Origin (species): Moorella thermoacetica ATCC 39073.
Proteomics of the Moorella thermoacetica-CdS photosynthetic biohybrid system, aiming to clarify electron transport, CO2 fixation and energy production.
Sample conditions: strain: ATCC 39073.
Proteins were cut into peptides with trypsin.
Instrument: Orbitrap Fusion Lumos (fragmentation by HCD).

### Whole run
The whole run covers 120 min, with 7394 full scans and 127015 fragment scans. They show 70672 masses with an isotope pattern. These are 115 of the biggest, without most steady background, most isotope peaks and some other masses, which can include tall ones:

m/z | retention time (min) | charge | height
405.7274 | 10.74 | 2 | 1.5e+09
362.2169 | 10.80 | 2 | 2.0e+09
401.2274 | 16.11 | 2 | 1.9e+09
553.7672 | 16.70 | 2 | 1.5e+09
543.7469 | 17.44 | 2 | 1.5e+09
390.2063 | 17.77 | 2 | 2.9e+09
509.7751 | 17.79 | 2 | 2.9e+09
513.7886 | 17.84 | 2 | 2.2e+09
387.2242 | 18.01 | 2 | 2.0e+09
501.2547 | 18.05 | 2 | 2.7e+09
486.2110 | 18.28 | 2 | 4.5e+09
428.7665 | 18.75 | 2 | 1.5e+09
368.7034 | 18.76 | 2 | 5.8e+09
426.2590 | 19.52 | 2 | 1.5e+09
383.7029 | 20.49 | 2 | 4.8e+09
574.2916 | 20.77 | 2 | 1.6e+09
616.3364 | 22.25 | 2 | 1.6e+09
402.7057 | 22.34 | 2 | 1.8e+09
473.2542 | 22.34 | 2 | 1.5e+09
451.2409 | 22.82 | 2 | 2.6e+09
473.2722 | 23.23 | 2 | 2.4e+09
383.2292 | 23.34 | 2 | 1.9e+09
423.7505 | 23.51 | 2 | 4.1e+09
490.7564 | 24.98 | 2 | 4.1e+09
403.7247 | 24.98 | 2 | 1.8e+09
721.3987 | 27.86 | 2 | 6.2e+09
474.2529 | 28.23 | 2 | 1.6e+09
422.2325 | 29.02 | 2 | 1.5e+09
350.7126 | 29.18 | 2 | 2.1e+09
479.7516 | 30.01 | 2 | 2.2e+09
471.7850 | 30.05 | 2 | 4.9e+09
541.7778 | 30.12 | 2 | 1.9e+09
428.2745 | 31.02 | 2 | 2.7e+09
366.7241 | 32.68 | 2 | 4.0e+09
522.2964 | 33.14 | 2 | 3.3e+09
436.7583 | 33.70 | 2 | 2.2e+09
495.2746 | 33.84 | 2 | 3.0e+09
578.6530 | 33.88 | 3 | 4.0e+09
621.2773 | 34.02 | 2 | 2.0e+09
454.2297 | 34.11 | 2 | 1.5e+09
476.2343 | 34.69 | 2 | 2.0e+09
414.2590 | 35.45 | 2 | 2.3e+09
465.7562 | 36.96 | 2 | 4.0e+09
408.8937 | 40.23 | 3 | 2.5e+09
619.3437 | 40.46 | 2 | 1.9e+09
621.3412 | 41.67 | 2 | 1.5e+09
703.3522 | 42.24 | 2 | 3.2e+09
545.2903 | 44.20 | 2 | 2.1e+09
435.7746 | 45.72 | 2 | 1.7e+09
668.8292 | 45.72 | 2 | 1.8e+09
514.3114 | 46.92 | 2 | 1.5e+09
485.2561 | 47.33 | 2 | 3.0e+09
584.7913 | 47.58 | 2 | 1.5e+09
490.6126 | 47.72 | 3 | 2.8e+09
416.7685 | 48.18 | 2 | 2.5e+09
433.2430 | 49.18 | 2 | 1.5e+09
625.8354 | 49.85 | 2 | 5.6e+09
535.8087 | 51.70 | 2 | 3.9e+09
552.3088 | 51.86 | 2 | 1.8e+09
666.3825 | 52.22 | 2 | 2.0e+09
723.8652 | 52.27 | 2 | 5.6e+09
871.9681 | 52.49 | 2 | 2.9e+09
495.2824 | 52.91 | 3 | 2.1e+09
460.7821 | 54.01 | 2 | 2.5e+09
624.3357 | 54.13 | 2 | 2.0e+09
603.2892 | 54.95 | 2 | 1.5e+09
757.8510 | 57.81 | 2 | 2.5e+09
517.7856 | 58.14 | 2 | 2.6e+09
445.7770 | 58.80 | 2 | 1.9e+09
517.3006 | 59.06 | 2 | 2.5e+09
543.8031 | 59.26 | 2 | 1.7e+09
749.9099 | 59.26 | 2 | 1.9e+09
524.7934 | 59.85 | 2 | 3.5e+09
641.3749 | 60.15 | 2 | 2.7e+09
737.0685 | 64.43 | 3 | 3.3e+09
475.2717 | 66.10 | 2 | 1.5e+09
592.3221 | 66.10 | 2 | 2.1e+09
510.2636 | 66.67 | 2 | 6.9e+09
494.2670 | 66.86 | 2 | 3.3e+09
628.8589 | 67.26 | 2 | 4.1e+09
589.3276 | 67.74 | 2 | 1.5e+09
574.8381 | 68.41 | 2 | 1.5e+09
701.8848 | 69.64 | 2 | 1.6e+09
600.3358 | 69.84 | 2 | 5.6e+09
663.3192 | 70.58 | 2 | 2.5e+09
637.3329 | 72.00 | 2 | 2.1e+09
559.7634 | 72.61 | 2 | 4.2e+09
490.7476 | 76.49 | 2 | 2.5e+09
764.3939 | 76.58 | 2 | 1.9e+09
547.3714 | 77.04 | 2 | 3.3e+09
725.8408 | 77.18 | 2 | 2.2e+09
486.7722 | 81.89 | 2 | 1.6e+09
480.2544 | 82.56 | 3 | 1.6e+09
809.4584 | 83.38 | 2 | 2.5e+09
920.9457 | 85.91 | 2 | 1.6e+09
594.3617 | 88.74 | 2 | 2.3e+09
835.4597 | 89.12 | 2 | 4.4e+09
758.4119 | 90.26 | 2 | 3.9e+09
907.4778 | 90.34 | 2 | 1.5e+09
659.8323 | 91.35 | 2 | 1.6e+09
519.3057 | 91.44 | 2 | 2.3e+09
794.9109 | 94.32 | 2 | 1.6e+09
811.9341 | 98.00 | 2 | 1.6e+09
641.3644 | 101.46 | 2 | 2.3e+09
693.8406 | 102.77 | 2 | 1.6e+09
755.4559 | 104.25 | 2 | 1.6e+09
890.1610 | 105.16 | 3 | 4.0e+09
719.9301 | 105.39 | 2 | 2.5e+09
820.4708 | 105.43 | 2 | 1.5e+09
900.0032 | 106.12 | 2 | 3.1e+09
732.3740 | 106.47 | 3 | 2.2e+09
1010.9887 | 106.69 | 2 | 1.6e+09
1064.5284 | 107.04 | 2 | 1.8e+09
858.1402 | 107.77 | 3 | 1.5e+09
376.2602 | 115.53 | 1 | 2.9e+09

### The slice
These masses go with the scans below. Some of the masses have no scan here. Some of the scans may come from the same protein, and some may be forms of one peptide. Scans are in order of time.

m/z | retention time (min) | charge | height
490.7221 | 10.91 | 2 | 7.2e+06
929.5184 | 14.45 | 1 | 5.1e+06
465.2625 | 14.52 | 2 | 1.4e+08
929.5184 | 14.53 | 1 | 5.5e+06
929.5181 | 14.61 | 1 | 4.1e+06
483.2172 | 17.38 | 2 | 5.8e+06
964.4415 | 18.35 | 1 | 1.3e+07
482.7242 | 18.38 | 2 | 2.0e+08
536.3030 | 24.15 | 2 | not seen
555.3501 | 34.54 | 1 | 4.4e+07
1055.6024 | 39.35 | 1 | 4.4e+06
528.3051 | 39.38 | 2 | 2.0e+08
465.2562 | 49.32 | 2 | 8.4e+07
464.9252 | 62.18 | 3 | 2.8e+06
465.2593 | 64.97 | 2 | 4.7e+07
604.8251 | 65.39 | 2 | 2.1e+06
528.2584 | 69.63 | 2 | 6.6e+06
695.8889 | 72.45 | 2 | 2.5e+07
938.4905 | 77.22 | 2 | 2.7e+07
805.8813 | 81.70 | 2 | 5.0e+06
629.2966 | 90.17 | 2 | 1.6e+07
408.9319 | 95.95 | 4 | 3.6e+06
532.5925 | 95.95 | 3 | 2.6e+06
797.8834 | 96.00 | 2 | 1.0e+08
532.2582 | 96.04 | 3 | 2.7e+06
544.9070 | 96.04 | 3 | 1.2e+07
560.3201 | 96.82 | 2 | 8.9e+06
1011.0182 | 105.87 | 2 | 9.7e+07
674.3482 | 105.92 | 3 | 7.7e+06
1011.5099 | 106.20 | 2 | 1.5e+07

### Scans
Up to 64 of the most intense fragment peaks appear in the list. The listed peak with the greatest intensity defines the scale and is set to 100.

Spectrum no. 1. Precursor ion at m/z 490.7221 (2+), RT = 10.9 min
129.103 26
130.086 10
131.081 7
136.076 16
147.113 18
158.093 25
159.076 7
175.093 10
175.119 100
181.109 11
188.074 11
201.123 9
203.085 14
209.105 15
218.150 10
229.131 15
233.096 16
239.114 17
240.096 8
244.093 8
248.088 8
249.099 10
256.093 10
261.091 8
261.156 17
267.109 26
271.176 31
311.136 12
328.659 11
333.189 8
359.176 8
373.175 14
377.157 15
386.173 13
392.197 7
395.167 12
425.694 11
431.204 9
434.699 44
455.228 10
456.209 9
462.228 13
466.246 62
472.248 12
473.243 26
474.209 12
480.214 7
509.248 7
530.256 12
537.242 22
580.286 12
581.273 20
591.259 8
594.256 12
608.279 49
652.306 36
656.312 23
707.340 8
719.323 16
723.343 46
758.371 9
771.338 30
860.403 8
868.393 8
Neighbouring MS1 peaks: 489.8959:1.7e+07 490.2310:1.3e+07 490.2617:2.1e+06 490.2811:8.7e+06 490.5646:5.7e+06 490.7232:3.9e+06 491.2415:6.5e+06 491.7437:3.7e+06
Ion assignments: y1 +K = 147.113 | y4 +DAM[Oxidation] = 480.214 | y5 +N = 594.256 | y6 +I = 707.340 | b2 +AS = 159.076 | y1-H2O = 129.103 | y1-NH3 = 130.086 | y5-CH4SO = 530.256 | y7-CH4SO = 758.371 | b3-H2O = 256.093 | a2 = 131.081
Proposed sequence: ASDINDAM[Oxidation]K, fairly high, 90%
Source protein: Malate dehydrogenase (Oxaloacetate decarboxylating) (Moth_0401, Q2RLF4)
Likely interfering peptide: HEQAAAHAADGYAR, charge 3, m/z 489.90; its peaks: y1 = 175.119 | b2 = 267.109 | b3 = 395.167 | b5 = 537.242 | b6 = 608.279 | y6 = 652.306 | y7 = 723.343 | y8 = 860.403

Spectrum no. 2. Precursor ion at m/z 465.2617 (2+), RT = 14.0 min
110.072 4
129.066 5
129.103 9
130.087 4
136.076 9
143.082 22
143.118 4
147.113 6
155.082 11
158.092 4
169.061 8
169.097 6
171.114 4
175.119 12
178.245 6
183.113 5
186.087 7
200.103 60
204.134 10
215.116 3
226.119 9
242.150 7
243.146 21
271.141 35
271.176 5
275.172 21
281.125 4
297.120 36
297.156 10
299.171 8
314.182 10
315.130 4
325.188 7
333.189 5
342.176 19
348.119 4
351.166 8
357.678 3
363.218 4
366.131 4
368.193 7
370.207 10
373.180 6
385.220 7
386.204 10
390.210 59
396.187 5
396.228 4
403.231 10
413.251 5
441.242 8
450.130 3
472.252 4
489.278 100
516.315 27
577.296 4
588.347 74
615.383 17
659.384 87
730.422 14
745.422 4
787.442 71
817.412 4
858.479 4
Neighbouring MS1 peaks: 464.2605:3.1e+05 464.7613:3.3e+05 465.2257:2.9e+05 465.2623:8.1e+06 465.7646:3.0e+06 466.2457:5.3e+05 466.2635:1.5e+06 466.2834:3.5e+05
Ion assignments: y1 +R = 175.119 | y3 +TG = 333.189 | y4 +G = 390.210 | y5 +V = 489.278 | y6 +V = 588.347 | y7 +A = 659.384 | y8 +A = 730.422 | y9 +G = 787.442 | y10 +A = 858.479 | b2 +AA = 143.082 | b3 +G = 200.103 | b4 +A = 271.141 | b5 +A = 342.176 | b6 +V = 441.242 | y1-NH3 = 158.092 | y2-NH3 = 215.116 | y4-NH3 = 373.180 | y5-NH3 = 472.252 | y9-H2O++ = 385.220 | a4 = 243.146 | a5 = 314.182 | a6 = 413.251 | AG internal = 129.066 | AV-CO internal = 143.118 | AV internal = 171.114 | AAV internal = 242.150 | GAAV internal = 299.171
Proposed sequence: AAGAAVVGTGR, high, 99%
Source protein: Malate dehydrogenase (Oxaloacetate decarboxylating) (Moth_0401, Q2RLF4)
Likely interfering peptide: EGQVLQAGK, charge 2, m/z 465.26; its peaks: y1 = 147.113 | y2 = 204.134 | y3 = 275.172 | b3 = 315.130 | y4 = 403.231 | y5 = 516.315 | y6 = 615.383

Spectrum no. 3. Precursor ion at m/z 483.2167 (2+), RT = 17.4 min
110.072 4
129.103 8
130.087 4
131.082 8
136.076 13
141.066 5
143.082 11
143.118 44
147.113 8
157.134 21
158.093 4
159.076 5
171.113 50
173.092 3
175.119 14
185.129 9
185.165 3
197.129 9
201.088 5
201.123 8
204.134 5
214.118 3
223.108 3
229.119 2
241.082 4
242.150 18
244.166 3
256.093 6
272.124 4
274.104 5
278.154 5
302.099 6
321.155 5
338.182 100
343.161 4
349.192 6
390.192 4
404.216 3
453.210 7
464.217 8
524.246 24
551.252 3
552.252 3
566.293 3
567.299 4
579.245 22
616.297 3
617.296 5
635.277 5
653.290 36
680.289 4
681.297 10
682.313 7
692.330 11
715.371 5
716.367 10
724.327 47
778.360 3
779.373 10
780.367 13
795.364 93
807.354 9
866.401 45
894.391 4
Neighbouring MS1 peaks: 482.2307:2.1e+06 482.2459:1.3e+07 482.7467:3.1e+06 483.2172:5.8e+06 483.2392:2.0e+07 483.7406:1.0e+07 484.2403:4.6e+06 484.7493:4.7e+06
Compared with scan 1, the neutral mass is about 15.01 Da lighter. The peaks in common include that scan's b2 and y1. Shifted by that mass: scan 1's y5 to 579.245, y6 to 692.330.
Ion assignments: y1 +K = 147.113 | y2 +M = 278.154 | y3 +A = 349.192 | y4 +D = 464.217 | y5 +N[Deamidated] = 579.245 | y6 +I = 692.330 | y7 +D = 807.354 | y8 +S = 894.391 | b2 +AS = 159.076 | b3 +D = 274.104 | y1-H2O = 129.103 | y1-NH3 = 130.087 | b2-H2O = 141.066 | b3-H2O = 256.093 | a2 = 131.082
Proposed sequence: ASDIN[Deamidated]DAMK, fairly high, 90%
Source protein: Malate dehydrogenase (Oxaloacetate decarboxylating) (Moth_0401, Q2RLF4)

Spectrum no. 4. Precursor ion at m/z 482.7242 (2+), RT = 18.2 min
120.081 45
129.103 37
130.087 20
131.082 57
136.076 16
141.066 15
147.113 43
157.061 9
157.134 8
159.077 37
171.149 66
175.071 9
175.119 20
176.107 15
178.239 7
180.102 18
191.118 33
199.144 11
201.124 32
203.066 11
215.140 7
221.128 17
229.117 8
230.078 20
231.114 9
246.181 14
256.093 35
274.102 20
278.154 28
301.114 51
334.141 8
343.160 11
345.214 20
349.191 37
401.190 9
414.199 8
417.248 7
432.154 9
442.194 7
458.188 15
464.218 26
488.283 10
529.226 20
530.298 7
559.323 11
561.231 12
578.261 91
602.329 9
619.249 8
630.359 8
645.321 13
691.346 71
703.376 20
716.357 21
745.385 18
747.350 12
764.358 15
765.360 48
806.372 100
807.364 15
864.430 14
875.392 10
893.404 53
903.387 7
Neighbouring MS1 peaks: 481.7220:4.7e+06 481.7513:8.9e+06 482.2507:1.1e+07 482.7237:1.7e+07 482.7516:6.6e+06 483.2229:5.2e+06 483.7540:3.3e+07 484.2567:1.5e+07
Relative to scan 3, the neutral mass is about 0.99 Da lighter. Recurring here: that scan's b2, b3, y1, y2, y3 and y4. Shifted by that mass: that scan's y5 to 578.261, y6 to 691.346, y7 to 806.372, y8 to 893.404.
Ion assignments: y1 +K = 147.113 | y2 +M = 278.154 | y3 +A = 349.191 | y4 +D = 464.218 | y5 +N = 578.261 | y6 +I = 691.346 | y7 +D = 806.372 | y8 +S = 893.404 | b2 +AS = 159.077 | b3 +D = 274.102 | y1-H2O = 129.103 | y1-NH3 = 130.087 | y5-NH3 = 561.231 | y8-H2O = 875.392 | b2-H2O = 141.066 | b3-H2O = 256.093 | a2 = 131.082 | SD-CO internal = 175.071 | DI-CO internal = 201.124 | SD internal = 203.066 | DI internal = 229.117 | ND internal = 230.078 | NDA internal = 301.114 | DIN internal = 343.160 | INDA internal = 414.199 | NDAM internal = 432.154 | DIND internal = 458.188
Proposed sequence: ASDINDAMK, high, 99%
Source protein: Malate dehydrogenase (Oxaloacetate decarboxylating) (Moth_0401, Q2RLF4)

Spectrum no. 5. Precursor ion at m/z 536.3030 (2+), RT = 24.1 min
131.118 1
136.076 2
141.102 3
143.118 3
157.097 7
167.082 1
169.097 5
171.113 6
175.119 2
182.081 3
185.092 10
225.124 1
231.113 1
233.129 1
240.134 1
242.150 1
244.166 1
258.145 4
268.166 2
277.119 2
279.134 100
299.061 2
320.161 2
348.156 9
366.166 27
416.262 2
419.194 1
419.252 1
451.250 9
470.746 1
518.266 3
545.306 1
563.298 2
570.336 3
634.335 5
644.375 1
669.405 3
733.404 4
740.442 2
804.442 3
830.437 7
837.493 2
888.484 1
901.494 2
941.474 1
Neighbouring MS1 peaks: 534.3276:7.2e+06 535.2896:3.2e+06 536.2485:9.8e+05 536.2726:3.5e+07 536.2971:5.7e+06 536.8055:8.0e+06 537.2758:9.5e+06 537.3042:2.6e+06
Ion assignments: y1 +R = 175.119 | y4 +AVA = 416.262 | y5 +M[Oxidation] = 563.298 | y6 +A = 634.335 | y7 +V = 733.404 | y8 +A = 804.442 | y9 +P = 901.494 | y9++ = 451.250 | b2 +VA = 171.113 | b3 +P = 268.166 | y6-CH4SO = 570.336 | y7-CH4SO = 669.405 | y8-CH4SO = 740.442 | y9-CH4SO = 837.493 | y9-CH4SO++ = 419.252 | a2 = 143.118
Proposed sequence: VAPAVAM[Oxidation]AVAR, high, 99%
Source protein: Malate dehydrogenase (Oxaloacetate decarboxylating) (Moth_0401, Q2RLF4)

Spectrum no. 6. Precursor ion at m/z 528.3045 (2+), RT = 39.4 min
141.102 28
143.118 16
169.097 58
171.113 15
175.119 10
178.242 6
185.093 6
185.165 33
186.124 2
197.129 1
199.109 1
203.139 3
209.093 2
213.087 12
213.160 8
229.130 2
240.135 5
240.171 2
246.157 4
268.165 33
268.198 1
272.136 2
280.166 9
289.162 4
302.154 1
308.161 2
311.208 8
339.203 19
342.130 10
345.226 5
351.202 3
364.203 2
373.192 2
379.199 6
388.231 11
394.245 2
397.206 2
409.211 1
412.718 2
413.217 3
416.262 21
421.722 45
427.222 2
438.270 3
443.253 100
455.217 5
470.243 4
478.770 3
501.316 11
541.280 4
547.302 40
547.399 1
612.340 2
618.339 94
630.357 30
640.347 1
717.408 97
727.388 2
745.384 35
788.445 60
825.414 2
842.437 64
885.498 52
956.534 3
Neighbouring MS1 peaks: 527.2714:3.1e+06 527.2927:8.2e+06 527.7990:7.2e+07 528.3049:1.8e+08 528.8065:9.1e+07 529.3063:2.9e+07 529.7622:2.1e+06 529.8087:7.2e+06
Against scan 5, this peptide measures about 16.00 Da lighter. The peaks in common include scan 5's b2, b3, y1 and y4. Moved by the same mass: that scan's y5 to 547.302, y6 to 618.339, y7 to 717.408, y8 to 788.445, y9 to 885.498.
Ion assignments: y1 +R = 175.119 | y2 +A = 246.157 | y3 +V = 345.226 | y4 +A = 416.262 | y5 +M = 547.302 | y6 +A = 618.339 | y7 +V = 717.408 | y8 +A = 788.445 | y9 +P = 885.498 | y9++ = 443.253 | y10 +A = 956.534 | y10++ = 478.770 | b2 +VA = 171.113 | b3 +P = 268.165 | b4 +A = 339.203 | b5 +V = 438.270 | b7 +AM = 640.347 | y2-NH3 = 229.130 | a2 = 143.118 | a3 = 240.171 | a4 = 311.208 | AP-CO internal = 141.102 | AP internal = 169.097 | APA internal = 240.135 | VAM internal = 302.154 | AVAM internal = 373.192 | PAVAM internal = 470.243 | PAVAMA internal = 541.280
Proposed sequence: VAPAVAMAVAR, high, 99%
Source protein: Malate dehydrogenase (Oxaloacetate decarboxylating) (Moth_0401, Q2RLF4)

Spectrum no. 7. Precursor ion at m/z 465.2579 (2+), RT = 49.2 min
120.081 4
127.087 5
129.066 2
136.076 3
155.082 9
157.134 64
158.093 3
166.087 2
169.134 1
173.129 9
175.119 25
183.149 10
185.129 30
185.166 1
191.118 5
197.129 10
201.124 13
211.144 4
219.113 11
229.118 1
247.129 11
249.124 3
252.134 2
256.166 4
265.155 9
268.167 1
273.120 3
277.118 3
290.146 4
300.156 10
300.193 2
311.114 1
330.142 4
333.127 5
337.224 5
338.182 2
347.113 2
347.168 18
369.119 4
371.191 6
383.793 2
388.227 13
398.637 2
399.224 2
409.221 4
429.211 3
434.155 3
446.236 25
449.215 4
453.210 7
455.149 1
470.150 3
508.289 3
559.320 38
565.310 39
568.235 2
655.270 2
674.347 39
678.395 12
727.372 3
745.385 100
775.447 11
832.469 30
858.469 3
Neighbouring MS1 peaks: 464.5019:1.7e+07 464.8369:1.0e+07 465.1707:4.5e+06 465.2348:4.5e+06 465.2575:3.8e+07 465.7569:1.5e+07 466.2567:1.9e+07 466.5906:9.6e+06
Ion assignments: y1 +R = 175.119 | y2 +D = 290.146 | y3 +G = 347.168 | y4 +V = 446.236 | y5 +L = 559.320 | y6 +D = 674.347 | y7 +A = 745.385 | y8 +L = 858.469 | b2 +AL = 185.129 | b3 +A = 256.166 | b4 +D = 371.191 | y1-NH3 = 158.093 | y2-NH3 = 273.120 | y3-NH3 = 330.142 | y4-NH3 = 429.211 | y7-H2O = 727.372 | a2 = 157.134 | DL-CO internal = 201.124 | DL internal = 229.118 | LAD internal = 300.156 | ADLV internal = 399.224
Proposed sequence: ALADLVGDR, high, 99%
Source protein: Malate dehydrogenase (Oxaloacetate decarboxylating) (Moth_0401, Q2RLF4)

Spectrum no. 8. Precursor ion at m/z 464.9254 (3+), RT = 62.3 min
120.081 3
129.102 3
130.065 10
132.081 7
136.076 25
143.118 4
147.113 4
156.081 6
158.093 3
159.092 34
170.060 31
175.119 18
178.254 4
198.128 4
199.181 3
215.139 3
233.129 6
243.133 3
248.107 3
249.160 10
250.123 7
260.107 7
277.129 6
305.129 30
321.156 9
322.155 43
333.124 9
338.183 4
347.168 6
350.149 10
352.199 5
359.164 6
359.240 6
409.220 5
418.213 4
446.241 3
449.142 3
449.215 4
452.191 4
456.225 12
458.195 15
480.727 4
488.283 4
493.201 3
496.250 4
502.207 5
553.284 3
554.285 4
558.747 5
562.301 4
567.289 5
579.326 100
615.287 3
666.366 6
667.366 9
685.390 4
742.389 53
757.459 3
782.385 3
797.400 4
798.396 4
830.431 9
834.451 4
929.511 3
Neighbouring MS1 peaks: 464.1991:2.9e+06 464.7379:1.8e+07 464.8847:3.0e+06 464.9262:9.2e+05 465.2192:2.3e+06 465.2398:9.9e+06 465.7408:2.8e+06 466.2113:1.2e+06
Relative to scan 7, this peptide measures about 463.25 Da heavier. The peaks in common include scan 7's y1, y3 and y4. Shifted by that mass: that scan's b4 to 834.451 (b9 here).
Ion assignments: y1 +R = 175.119 | y3 +GD = 347.168 | y4 +V = 446.241 | y9 = 929.511 | b9 = 834.451 | y1-NH3 = 158.093
Proposed sequence: IAAAHALADLVGDR, fairly high, 90%
Source protein: Malate dehydrogenase (Oxaloacetate decarboxylating) (Moth_0401, Q2RLF4)

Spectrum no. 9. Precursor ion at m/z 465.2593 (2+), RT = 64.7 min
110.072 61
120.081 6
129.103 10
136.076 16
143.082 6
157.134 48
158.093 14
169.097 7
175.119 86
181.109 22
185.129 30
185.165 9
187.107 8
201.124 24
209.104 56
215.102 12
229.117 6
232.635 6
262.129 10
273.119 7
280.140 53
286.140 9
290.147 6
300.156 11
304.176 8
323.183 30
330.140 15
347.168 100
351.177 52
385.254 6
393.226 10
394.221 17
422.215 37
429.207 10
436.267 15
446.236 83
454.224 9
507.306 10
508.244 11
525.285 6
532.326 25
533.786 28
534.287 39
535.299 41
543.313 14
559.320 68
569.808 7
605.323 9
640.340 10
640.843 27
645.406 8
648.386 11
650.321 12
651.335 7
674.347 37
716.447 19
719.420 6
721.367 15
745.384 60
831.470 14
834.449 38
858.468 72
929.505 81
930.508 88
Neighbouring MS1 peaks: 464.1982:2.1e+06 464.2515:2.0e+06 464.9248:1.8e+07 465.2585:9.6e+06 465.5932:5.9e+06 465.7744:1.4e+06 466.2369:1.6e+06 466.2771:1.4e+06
The same precursor as scan 7, but 16 min later. Shared peaks include that scan's y1, y2, y3, y4, y5, y6, y7 and y8.
Ion assignments: y1 +R = 175.119 | y2 +D = 290.147 | y3 +G = 347.168 | y4 +V = 446.236 | y5 +L = 559.320 | y6 +D = 674.347 | y7 +A = 745.384 | y8 +L = 858.468 | b2 +AL = 185.129 | y1-NH3 = 158.093 | y2-NH3 = 273.119 | y3-NH3 = 330.140 | y4-NH3 = 429.207 | a2 = 157.134 | parent = 929.505 | LAD internal = 300.156 | parent iso1 = 930.508
Proposed sequence: ALADLVGDR, high, 99%
Source protein: Malate dehydrogenase (Oxaloacetate decarboxylating) (Moth_0401, Q2RLF4)

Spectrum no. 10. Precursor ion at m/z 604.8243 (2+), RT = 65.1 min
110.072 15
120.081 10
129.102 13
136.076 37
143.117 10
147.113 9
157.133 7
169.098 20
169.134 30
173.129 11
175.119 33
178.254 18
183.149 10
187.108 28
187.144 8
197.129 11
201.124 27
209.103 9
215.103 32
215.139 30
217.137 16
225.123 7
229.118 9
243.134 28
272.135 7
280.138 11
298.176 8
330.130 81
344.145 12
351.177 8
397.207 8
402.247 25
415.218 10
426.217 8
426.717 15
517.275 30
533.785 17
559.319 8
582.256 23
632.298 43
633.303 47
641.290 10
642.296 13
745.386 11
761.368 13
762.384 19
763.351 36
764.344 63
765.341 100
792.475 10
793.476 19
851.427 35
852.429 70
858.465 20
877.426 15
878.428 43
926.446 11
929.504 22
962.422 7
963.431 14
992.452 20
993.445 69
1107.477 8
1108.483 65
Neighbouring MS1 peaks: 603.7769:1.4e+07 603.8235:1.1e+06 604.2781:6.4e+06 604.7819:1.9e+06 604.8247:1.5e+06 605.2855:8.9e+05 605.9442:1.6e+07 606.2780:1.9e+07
Against scan 9, the neutral mass is about 279.13 Da heavier. Recurring here: that scan's y1, y5, y7 and y8.
Ion assignments: y1 +R = 175.119 | y5 = 559.319 | y7 +AD = 745.386 | y8 +L = 858.465 | y9 +A = 929.504 | y10++ +H = 533.785 | b3 +AAH = 280.138 | b4 +A = 351.177 | y2-H2O = 272.135 | imm(H) = 110.072
Proposed sequence: AAHALADLVGDR, fairly high, 85% / another sequence or form, very low, 15%
Source protein: Malate dehydrogenase (Oxaloacetate decarboxylating) (Moth_0401, Q2RLF4)

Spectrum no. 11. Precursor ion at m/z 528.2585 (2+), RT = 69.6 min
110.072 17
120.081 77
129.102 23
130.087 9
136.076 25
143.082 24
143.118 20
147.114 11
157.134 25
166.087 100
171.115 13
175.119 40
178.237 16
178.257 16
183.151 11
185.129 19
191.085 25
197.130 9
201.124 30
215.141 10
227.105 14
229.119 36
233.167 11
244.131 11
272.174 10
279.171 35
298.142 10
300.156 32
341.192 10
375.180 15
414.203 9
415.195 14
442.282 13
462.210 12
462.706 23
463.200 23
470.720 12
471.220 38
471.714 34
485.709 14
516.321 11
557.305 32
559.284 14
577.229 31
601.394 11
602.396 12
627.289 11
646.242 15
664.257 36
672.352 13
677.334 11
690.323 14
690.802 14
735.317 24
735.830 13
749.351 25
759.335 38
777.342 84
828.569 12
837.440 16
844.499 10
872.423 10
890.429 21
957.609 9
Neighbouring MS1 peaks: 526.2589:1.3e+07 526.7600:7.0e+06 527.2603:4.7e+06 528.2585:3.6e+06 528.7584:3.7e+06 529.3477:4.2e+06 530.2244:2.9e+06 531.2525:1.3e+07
Ion assignments: y1 +F = 166.087 | y2 +L = 279.171 | y7 = 837.440 | b4 = 462.210 | b5 +D = 577.229 | b6 +S = 664.257 | b7 +I = 777.342 | b8 +L = 890.429 | b6-H2O = 646.242 | b7-H2O = 759.335 | b8-H2O = 872.423 | a2 = 191.085 | a7 = 749.351 | imm(F) = 120.081
Proposed sequence: SMDKDSILF, high, 99%
Source protein: Malate dehydrogenase (Oxaloacetate decarboxylating) (Moth_0401, Q2RLF4)

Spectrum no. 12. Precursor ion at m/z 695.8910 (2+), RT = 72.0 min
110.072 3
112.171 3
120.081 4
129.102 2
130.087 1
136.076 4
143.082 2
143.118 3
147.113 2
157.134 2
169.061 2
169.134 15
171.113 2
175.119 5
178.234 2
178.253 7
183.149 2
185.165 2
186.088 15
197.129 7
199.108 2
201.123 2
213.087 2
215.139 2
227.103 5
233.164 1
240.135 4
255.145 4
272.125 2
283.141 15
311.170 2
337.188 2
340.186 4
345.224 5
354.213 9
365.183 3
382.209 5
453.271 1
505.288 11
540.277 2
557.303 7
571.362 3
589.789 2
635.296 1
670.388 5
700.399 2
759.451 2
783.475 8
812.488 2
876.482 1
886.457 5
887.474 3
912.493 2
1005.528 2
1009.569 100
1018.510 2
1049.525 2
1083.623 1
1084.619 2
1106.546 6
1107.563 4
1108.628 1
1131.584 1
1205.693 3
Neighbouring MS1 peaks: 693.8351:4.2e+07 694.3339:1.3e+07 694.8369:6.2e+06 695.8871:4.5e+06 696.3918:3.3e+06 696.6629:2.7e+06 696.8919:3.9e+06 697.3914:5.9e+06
Ion assignments: y1 +R = 175.119 | y3 +VA = 345.224 | y5 +PD = 557.303 | y6 +L = 670.388 | y7 +I = 783.475 | y9 +PE = 1009.569 | y9++ = 505.288 | y10 +V = 1108.628 | y11 +P = 1205.693 | b2 +AN = 186.088 | b3 +P = 283.141 | b4 +V = 382.209 | y5-NH3 = 540.277 | b2-NH3 = 169.061 | b4-NH3 = 365.183 | a3 = 255.145 | a4 = 354.213 | VA-CO internal = 143.118 | PV-CO internal = 169.134 | VA internal = 171.113 | PV internal = 197.129 | PE-CO internal = 199.108 | PD internal = 213.087 | PE internal = 227.103 | NPV internal = 311.170 | PEI internal = 340.186 | PEIL internal = 453.271
Proposed sequence: ANPVPEILPDVAR, high, 99%
Source protein: Malate dehydrogenase (Oxaloacetate decarboxylating) (Moth_0401, Q2RLF4)

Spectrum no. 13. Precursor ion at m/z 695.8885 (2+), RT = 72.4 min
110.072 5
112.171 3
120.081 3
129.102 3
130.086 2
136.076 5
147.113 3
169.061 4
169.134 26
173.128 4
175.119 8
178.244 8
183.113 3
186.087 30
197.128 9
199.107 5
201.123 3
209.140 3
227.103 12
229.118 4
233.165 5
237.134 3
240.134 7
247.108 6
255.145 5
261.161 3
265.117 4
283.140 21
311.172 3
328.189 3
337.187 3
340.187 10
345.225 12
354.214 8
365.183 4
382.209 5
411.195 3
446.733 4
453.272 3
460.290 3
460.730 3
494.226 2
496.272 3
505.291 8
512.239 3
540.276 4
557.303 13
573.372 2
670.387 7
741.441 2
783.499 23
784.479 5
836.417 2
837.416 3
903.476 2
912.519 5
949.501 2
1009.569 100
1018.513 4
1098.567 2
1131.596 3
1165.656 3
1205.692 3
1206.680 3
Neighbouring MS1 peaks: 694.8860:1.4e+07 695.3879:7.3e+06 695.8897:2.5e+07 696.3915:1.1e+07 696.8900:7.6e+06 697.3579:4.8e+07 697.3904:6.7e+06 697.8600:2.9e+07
Same precursor as scan 12 and at about the same time. Shared peaks include scan 12's b4, y1, y3, y5, y6, y9, y9++ and y11.
Ion assignments: y1 +R = 175.119 | y3 +VA = 345.225 | y5 +PD = 557.303 | y6 +L = 670.387 | y8 +EI = 912.519 | y9 +P = 1009.569 | y9++ = 505.291 | y11 +PV = 1205.692 | b2 +AN = 186.087 | b3 +P = 283.140 | b4 +V = 382.209 | y5-NH3 = 540.276 | b2-NH3 = 169.061 | b4-NH3 = 365.183 | a3 = 255.145 | a4 = 354.214 | PV-CO internal = 169.134 | PV internal = 197.128 | PE-CO internal = 199.107 | PE internal = 227.103 | NPV internal = 311.172 | PEI internal = 340.187 | PEIL internal = 453.272
Proposed sequence: ANPVPEILPDVAR, high, 99%
Source protein: Malate dehydrogenase (Oxaloacetate decarboxylating) (Moth_0401, Q2RLF4)

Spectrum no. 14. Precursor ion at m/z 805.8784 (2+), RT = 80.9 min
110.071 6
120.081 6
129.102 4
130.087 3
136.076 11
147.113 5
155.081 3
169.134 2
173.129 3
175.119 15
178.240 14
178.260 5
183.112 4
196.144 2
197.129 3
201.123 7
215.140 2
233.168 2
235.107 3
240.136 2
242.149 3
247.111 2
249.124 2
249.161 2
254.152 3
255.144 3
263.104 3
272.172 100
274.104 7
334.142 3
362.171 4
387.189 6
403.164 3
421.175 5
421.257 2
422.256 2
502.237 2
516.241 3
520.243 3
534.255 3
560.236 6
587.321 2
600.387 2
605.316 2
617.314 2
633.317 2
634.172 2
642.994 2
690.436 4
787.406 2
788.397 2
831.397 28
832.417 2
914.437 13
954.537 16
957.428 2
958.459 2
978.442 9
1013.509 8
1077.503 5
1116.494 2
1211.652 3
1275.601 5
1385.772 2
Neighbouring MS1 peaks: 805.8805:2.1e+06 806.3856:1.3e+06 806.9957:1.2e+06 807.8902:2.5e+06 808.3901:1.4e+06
Ion assignments: y1 +R = 175.119 | y2 +P = 272.172 | y5 +AFD = 605.316 | y7 +PE = 831.397 | y8 +M[Oxidation] = 978.442 | b2 +LS = 201.123 | b4 +AD = 387.189 | b5 +F = 534.255 | b6 +V = 633.317 | b10 = 1077.503 | y2-NH3 = 255.144 | y8-CH4SO = 914.437 | y9-CH4SO = 1013.509 | y11-CH4SO = 1275.601 | b2-H2O = 183.112 | b3-H2O = 254.152 | b5-H2O = 516.241 | a2 = 173.129 | DF-CO internal = 235.107 | VM[Oxidation] internal = 247.111 | DF internal = 263.104 | SAD internal = 274.104 | ADF internal = 334.142 | DFV internal = 362.171 | SADF internal = 421.175 | PEAFD internal = 560.236 | imm(F) = 120.081
Proposed sequence: LSADFVM[Oxidation]PEAFDPR, high, 99%
Source protein: Malate dehydrogenase (Oxaloacetate decarboxylating) (Moth_0401, Q2RLF4)

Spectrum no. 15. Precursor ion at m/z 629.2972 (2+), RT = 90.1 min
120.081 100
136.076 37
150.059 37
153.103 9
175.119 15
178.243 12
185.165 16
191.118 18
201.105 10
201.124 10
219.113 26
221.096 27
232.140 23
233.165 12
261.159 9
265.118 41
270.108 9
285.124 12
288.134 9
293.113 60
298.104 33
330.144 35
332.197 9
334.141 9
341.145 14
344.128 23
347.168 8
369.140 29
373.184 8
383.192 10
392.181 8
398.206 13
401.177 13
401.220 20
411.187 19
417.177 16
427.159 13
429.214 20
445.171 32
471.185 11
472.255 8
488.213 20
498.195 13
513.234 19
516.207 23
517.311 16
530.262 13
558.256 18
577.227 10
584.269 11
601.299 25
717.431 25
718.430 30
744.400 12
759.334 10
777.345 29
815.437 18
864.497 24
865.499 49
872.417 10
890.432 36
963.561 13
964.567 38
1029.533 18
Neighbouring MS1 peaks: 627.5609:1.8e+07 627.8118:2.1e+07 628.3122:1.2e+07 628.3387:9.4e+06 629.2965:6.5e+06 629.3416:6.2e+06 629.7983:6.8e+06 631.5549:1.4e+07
Against scan 11, the neutral mass is about 202.08 Da heavier. The peaks in common include scan 11's b5, b7 and b8.
Ion assignments: y1 +M = 150.059 | y2 +A = 221.096 | b5 = 577.227 | b7 +SI = 777.345 | b8 +L = 890.432 | b4-NH3 = 445.171 | b7-H2O = 759.334 | b8-H2O = 872.417 | LFA internal = 332.197 | imm(F) = 120.081
Proposed sequence: SMDKDSILFAM, high, 99%
Source protein: Malate dehydrogenase (Oxaloacetate decarboxylating) (Moth_0401, Q2RLF4)

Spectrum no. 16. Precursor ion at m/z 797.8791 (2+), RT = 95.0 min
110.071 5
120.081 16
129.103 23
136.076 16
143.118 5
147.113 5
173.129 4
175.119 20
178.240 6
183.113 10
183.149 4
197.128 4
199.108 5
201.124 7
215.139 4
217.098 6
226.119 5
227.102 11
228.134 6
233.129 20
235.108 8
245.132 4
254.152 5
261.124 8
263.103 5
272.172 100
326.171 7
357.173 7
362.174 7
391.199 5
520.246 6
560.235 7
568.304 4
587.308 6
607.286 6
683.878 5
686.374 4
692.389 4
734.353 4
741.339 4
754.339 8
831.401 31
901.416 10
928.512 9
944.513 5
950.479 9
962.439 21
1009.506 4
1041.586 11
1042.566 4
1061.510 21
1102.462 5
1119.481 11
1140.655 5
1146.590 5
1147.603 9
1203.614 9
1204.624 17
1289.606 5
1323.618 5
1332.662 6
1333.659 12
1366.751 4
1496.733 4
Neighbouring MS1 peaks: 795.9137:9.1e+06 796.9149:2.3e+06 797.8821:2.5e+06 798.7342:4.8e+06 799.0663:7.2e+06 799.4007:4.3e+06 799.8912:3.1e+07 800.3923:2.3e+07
Compared with scan 14, the neutral mass is about 16.00 Da lighter. Shared peaks include scan 14's b2, y1, y2 and y7. Moved by the same mass: that scan's b10 to 1061.510, y8 to 962.439.
Ion assignments: y1 +R = 175.119 | y2 +P = 272.172 | y6 = 734.353 | y7 +P = 831.401 | y8 +M = 962.439 | y13++ = 741.339 | b2 +LS = 201.124 | b10 = 1061.510 | b2-H2O = 183.113 | b3-H2O = 254.152 | a2 = 173.129 | DFV internal = 362.174 | PEAFD internal = 560.235 | imm(F) = 120.081
Proposed sequence: LSADFVMPEAFDPR, fairly high, 90%
Source protein: Malate dehydrogenase (Oxaloacetate decarboxylating) (Moth_0401, Q2RLF4)

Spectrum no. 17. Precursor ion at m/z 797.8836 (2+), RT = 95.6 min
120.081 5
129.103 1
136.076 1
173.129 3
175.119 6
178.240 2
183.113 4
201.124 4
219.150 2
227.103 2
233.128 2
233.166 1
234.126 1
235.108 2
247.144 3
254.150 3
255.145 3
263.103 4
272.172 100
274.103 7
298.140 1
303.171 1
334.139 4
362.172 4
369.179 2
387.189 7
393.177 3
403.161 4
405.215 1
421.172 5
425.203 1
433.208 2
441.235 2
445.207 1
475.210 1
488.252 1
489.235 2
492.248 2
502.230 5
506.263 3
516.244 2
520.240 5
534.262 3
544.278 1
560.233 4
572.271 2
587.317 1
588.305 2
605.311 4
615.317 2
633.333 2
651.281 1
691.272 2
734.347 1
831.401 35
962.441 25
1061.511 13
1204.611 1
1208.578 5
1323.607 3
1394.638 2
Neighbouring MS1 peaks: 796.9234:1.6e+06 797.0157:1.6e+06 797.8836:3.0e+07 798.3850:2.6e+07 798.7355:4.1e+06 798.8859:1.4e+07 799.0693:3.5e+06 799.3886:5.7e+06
Same precursor as scan 16. Shared peaks include that scan's b2, b10, y1, y2, y6, y7 and y8.
Ion assignments: y1 +R = 175.119 | y2 +P = 272.172 | y5 +AFD = 605.311 | y6 +E = 734.347 | y7 +P = 831.401 | y8 +M = 962.441 | y12 = 1394.638 | b2 +LS = 201.124 | b4 +AD = 387.189 | b5 +F = 534.262 | b6 +V = 633.333 | b10 = 1061.511 | b11 +F = 1208.578 | b12 +D = 1323.607 | y2-NH3 = 255.145 | b2-H2O = 183.113 | b3-H2O = 254.150 | b4-H2O = 369.179 | b5-H2O = 516.244 | b6-H2O = 615.317 | a2 = 173.129 | a5 = 506.263 | FV-CO internal = 219.150 | PE internal = 227.103 | DF-CO internal = 235.108 | FV internal = 247.144 | DF internal = 263.103 | SAD internal = 274.103 | PEA internal = 298.140 | ADF internal = 334.139 | DFV internal = 362.172 | SADF internal = 421.172 | ADFV internal = 433.208 | PEAF internal = 445.207 | PEAFD internal = 560.233 | imm(F) = 120.081
Proposed sequence: LSADFVMPEAFDPR, high, 99%
Source protein: Malate dehydrogenase (Oxaloacetate decarboxylating) (Moth_0401, Q2RLF4)

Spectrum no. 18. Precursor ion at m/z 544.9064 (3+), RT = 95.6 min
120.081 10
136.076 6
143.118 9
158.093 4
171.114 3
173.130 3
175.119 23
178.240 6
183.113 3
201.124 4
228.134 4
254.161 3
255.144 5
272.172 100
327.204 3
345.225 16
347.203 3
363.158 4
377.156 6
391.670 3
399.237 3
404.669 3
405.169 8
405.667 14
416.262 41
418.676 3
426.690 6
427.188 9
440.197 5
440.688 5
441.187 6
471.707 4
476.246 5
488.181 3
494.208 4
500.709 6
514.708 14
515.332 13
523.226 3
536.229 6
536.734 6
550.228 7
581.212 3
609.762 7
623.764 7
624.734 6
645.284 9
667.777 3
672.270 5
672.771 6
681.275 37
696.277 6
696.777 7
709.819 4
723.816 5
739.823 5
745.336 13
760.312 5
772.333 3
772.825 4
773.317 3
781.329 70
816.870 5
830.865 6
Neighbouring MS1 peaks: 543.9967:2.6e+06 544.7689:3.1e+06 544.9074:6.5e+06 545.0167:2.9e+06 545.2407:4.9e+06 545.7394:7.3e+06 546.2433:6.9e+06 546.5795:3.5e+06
Compared with scan 17, the neutral mass is about 37.94 Da heavier. The peaks in common include scan 17's b2, y1 and y2.
Ion assignments: y1 +R = 175.119 | y2 +P = 272.172 | y9++ = 550.228 | y10++ +F = 623.764 | y11++ +D = 681.275 | y13++ +SA = 760.312 | b2 +LS = 201.124 | y1-NH3 = 158.093 | y2-H2O = 254.161 | y2-NH3 = 255.144 | y11-H2O++ = 672.270 | y11-NH3++ = 672.771 | b2-H2O = 183.113 | a2 = 173.130 | imm(F) = 120.081
Proposed sequence: LSADFVMPEAFDPR + a calcium ion in place of two protons (+37.947 Da) (site open), fairly high, 90%
Source protein: Malate dehydrogenase (Oxaloacetate decarboxylating) (Moth_0401, Q2RLF4)

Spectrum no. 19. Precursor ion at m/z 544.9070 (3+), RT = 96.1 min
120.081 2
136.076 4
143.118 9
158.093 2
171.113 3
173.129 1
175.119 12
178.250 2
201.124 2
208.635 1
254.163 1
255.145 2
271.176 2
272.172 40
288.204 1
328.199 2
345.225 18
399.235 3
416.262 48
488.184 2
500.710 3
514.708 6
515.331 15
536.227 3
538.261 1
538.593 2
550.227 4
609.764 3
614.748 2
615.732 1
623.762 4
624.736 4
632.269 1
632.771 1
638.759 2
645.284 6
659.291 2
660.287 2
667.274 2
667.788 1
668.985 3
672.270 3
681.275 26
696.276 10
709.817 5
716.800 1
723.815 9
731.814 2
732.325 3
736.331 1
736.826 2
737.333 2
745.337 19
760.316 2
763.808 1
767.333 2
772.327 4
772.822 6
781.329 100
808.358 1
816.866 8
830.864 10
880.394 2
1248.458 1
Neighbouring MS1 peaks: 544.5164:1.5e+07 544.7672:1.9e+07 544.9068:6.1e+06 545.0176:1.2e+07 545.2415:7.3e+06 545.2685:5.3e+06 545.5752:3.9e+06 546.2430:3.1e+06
The same precursor as scan 18. Shared peaks include that scan's b2, y1, y2, y9++, y10++, y11++ and y13++.
Ion assignments: y1 +R = 175.119 | y2 +P = 272.172 | y9++ = 550.227 | y10++ +F = 623.762 | y11++ +D = 681.275 | y12++ +A = 716.800 | y13++ +S = 760.316 | b2 +LS = 201.124 | y1-NH3 = 158.093 | y2-H2O = 254.163 | y2-NH3 = 255.145 | y11-H2O++ = 672.270 | a2 = 173.129 | imm(F) = 120.081
Proposed sequence: LSADFVMPEAFDPR + a calcium ion in place of two protons (+37.947 Da) (site open), fairly high, 90%
Source protein: Malate dehydrogenase (Oxaloacetate decarboxylating) (Moth_0401, Q2RLF4)

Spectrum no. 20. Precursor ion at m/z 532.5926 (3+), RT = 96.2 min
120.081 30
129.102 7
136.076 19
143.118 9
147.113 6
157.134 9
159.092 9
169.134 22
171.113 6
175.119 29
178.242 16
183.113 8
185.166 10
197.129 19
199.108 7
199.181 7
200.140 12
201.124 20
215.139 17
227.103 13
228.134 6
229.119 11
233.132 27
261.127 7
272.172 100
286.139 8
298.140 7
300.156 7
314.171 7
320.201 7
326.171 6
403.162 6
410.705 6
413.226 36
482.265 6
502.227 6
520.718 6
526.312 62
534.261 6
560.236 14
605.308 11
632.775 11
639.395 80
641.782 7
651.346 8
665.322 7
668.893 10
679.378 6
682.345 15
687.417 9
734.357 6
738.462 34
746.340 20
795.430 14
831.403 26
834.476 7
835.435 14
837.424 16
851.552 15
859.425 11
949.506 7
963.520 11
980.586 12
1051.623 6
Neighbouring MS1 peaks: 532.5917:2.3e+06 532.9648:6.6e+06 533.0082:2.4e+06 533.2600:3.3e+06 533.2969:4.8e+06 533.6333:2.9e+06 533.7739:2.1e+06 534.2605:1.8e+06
Ion assignments: y1 +R = 175.119 | y2 +P = 272.172 | y5 +AFD = 605.308 | y6 +E = 734.357 | y7 +P = 831.403 | b2 +LS = 201.124 | b5 +ADF = 534.261 | b2-H2O = 183.113 | PEA internal = 298.140 | PEAFD internal = 560.236 | imm(F) = 120.081
Proposed sequence: LSADFVMPEAFDPR as its M+1 isotope, high, 99%
Source protein: Malate dehydrogenase (Oxaloacetate decarboxylating) (Moth_0401, Q2RLF4)

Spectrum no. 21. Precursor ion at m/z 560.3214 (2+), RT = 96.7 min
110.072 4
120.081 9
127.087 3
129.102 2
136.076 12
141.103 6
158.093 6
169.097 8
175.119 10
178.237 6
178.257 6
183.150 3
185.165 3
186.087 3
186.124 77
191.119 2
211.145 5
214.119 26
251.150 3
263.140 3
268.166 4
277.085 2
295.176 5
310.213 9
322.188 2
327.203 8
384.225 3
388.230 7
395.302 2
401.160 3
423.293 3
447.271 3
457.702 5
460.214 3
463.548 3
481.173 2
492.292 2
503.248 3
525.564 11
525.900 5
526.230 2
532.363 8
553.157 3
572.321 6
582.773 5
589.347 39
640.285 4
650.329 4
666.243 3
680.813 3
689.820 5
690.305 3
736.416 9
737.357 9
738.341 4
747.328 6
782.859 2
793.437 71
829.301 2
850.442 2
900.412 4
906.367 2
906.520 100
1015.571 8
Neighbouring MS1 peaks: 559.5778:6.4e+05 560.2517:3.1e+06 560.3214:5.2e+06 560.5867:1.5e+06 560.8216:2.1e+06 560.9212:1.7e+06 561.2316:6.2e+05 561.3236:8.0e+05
Ion assignments: y1 +R = 175.119 | y2 +F = 322.188 | y4 +GI = 492.292 | y5 +P = 589.347 | y5++ = 295.176 | y6 +F = 736.416 | y7 +G = 793.437 | y8 +L = 906.520 | b2 +NV = 214.119 | b3 +L = 327.203 | b4 +G = 384.225 | y1-NH3 = 158.093 | y5-NH3 = 572.321 | a2 = 186.124 | PGI internal = 268.166 | imm(F) = 120.081
Proposed sequence: NVLGFPGIFR, high, 99%
Source protein: Malate dehydrogenase (Oxaloacetate decarboxylating) (Moth_0401, Q2RLF4)

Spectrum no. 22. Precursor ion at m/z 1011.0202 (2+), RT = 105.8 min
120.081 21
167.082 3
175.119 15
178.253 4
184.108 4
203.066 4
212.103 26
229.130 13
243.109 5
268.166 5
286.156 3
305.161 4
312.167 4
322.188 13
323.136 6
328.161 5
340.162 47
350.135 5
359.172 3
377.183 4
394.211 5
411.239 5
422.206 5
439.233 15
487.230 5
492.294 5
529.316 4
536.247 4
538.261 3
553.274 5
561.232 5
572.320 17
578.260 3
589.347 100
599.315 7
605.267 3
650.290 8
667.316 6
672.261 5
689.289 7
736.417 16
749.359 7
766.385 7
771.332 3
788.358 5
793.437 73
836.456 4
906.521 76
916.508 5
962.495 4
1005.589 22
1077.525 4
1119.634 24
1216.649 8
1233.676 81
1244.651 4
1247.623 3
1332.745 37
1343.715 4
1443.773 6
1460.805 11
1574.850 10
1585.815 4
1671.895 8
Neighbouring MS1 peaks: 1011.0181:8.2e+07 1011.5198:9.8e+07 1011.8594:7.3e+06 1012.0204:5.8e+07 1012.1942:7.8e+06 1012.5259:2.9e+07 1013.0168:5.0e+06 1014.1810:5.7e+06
Compared with scan 21, this peptide measures about 901.40 Da heavier. The peaks in common include that scan's y1, y2, y4, y5, y6, y7 and y8.
Ion assignments: y1 +R = 175.119 | y2 +F = 322.188 | y4 +GI = 492.294 | y5 +P = 589.347 | y6 +F = 736.417 | y7 +G = 793.437 | y8 +L = 906.521 | y9 +V = 1005.589 | y10 +N = 1119.634 | y11 +N = 1233.676 | y12 +V = 1332.745 | y13 +Q = 1460.805 | y14 +N = 1574.850 | y15 +P = 1671.895 | y15++ = 836.456 | b2 +SD = 203.066 | b3 +F = 350.135 | b5 +PN = 561.232 | b6 +Q = 689.289 | b7 +V = 788.358 | y2-NH3 = 305.161 | y5-NH3 = 572.320 | y11-NH3 = 1216.649 | y13-NH3 = 1443.773 | b6-NH3 = 672.261 | b7-NH3 = 771.332 | PN-CO internal = 184.108 | PN internal = 212.103 | NQ internal = 243.109 | PGI internal = 268.166 | VNN internal = 328.161 | PNQ internal = 340.162 | FPN internal = 359.172 | PNQV internal = 439.233 | FPNQ internal = 487.230 | PNQVN internal = 553.274 | PNQVNN internal = 667.316 | imm(F) = 120.081
Proposed sequence: SDFPNQVNNVLGFPGIFR, high, 99%
Source protein: Malate dehydrogenase (Oxaloacetate decarboxylating) (Moth_0401, Q2RLF4)
Likely interfering peptide: VWELMDAVDSYIPTPER, charge 2, m/z 1010.99; its peaks: b2 = 286.156 | y5 = 599.315 | y8 = 962.495 | y9 = 1077.525 | y11 = 1247.623

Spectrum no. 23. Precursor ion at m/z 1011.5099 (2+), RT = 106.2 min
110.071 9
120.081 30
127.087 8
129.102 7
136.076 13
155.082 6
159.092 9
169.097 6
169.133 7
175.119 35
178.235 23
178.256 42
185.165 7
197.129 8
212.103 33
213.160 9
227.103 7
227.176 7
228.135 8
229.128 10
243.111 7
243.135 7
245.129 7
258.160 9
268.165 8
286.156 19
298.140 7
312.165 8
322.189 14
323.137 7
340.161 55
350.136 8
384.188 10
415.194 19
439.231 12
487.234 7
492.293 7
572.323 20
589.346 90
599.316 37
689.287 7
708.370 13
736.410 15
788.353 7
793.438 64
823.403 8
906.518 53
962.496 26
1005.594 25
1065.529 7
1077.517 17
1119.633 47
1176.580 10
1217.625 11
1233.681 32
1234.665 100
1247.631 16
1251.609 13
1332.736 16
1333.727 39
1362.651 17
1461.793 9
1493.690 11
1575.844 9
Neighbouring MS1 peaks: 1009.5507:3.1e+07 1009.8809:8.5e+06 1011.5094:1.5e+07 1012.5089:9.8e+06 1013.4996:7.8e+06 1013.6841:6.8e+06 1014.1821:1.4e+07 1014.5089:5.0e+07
Compared with scan 22, the neutral mass is about 0.98 Da heavier. Shared peaks include that scan's y2, y4, y5, y6, y7, y8, y9 and y10. Shifted by that mass: scan 22's y11 to 1234.665, y12 to 1333.727, y13 to 1461.793, y14 to 1575.844.
Ion assignments: y1 +R = 175.119 | y2 +F = 322.189 | y4 +GI = 492.293 | y5 +P = 589.346 | y6 +F = 736.410 | y7 +G = 793.438 | y8 +L = 906.518 | y9 +V = 1005.594 | y10 +N = 1119.633 | y11 +N[Deamidated] = 1234.665 | y12 +V = 1333.727 | y13 +Q = 1461.793 | y14 +N = 1575.844 | b3 +SDF = 350.136 | b6 +PNQ = 689.287 | b7 +V = 788.353 | y5-NH3 = 572.323 | y11-NH3 = 1217.625 | PG-CO internal = 127.087 | PG internal = 155.082 | VL-CO internal = 185.165 | PN internal = 212.103 | VL internal = 213.160 | QV internal = 228.135 | NQ internal = 243.111 | FP internal = 245.129 | PGI internal = 268.165 | PNQ internal = 340.161 | PNQV internal = 439.231 | FPNQ internal = 487.234 | imm(F) = 120.081
Proposed sequence: SDFPNQVN[Deamidated]NVLGFPGIFR, high, 98%
Source protein: Malate dehydrogenase (Oxaloacetate decarboxylating) (Moth_0401, Q2RLF4)

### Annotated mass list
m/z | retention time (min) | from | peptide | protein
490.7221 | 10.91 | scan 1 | ASDINDAM[Oxidation]K | Malate dehydrogenase (Oxaloacetate decarboxylating) (Q2RLF4)
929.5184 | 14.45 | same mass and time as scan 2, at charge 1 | AAGAAVVGTGR | Malate dehydrogenase (Oxaloacetate decarboxylating) (Q2RLF4)
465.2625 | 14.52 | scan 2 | AAGAAVVGTGR | Malate dehydrogenase (Oxaloacetate decarboxylating) (Q2RLF4)
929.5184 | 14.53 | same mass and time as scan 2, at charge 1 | AAGAAVVGTGR | Malate dehydrogenase (Oxaloacetate decarboxylating) (Q2RLF4)
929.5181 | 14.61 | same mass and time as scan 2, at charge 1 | AAGAAVVGTGR | Malate dehydrogenase (Oxaloacetate decarboxylating) (Q2RLF4)
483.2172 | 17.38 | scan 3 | ASDIN[Deamidated]DAMK | Malate dehydrogenase (Oxaloacetate decarboxylating) (Q2RLF4)
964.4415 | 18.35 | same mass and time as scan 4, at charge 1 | ASDINDAMK | Malate dehydrogenase (Oxaloacetate decarboxylating) (Q2RLF4)
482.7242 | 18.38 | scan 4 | ASDINDAMK | Malate dehydrogenase (Oxaloacetate decarboxylating) (Q2RLF4)
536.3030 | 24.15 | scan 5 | VAPAVAM[Oxidation]AVAR | Malate dehydrogenase (Oxaloacetate decarboxylating) (Q2RLF4)
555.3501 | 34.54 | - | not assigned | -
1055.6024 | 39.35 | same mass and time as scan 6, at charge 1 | VAPAVAMAVAR | Malate dehydrogenase (Oxaloacetate decarboxylating) (Q2RLF4)
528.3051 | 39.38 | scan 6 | VAPAVAMAVAR | Malate dehydrogenase (Oxaloacetate decarboxylating) (Q2RLF4)
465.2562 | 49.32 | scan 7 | ALADLVGDR | Malate dehydrogenase (Oxaloacetate decarboxylating) (Q2RLF4)
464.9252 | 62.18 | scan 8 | IAAAHALADLVGDR | Malate dehydrogenase (Oxaloacetate decarboxylating) (Q2RLF4)
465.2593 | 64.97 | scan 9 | ALADLVGDR | Malate dehydrogenase (Oxaloacetate decarboxylating) (Q2RLF4)
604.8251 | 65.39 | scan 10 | AAHALADLVGDR | Malate dehydrogenase (Oxaloacetate decarboxylating) (Q2RLF4)
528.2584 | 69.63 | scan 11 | SMDKDSILF | Malate dehydrogenase (Oxaloacetate decarboxylating) (Q2RLF4)
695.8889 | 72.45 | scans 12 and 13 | ANPVPEILPDVAR | Malate dehydrogenase (Oxaloacetate decarboxylating) (Q2RLF4)
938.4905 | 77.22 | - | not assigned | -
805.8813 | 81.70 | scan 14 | LSADFVM[Oxidation]PEAFDPR | Malate dehydrogenase (Oxaloacetate decarboxylating) (Q2RLF4)
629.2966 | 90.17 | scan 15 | SMDKDSILFAM | Malate dehydrogenase (Oxaloacetate decarboxylating) (Q2RLF4)
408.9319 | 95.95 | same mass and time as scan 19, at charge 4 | LSADFVMPEAFDPR, carrying a calcium ion in place of two protons (+37.947 Da) at an undetermined site | Malate dehydrogenase (Oxaloacetate decarboxylating) (Q2RLF4)
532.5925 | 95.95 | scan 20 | LSADFVMPEAFDPR as its M+1 isotope | Malate dehydrogenase (Oxaloacetate decarboxylating) (Q2RLF4)
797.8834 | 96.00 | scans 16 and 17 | LSADFVMPEAFDPR | Malate dehydrogenase (Oxaloacetate decarboxylating) (Q2RLF4)
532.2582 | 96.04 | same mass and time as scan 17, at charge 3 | LSADFVMPEAFDPR | Malate dehydrogenase (Oxaloacetate decarboxylating) (Q2RLF4)
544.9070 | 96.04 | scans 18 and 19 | LSADFVMPEAFDPR + a calcium ion in place of two protons (+37.947 Da) (site open) | Malate dehydrogenase (Oxaloacetate decarboxylating) (Q2RLF4)
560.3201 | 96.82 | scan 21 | NVLGFPGIFR | Malate dehydrogenase (Oxaloacetate decarboxylating) (Q2RLF4)
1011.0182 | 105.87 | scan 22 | SDFPNQVNNVLGFPGIFR | Malate dehydrogenase (Oxaloacetate decarboxylating) (Q2RLF4)
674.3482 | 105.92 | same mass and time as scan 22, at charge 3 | SDFPNQVNNVLGFPGIFR | Malate dehydrogenase (Oxaloacetate decarboxylating) (Q2RLF4)
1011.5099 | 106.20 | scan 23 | SDFPNQVN[Deamidated]NVLGFPGIFR | Malate dehydrogenase (Oxaloacetate decarboxylating) (Q2RLF4)

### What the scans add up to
- Scans 1, 2, 3, 4, 5, 6, 7, 8, 9, 10, 11, 12, 13, 14, 15, 16, 17, 18, 19, 20, 21, 22 and 23: 12 peptides of Malate dehydrogenase (Oxaloacetate decarboxylating) (Moth_0401, Q2RLF4). These scans cover residues 273-325 and 332-379 of its 407 residues.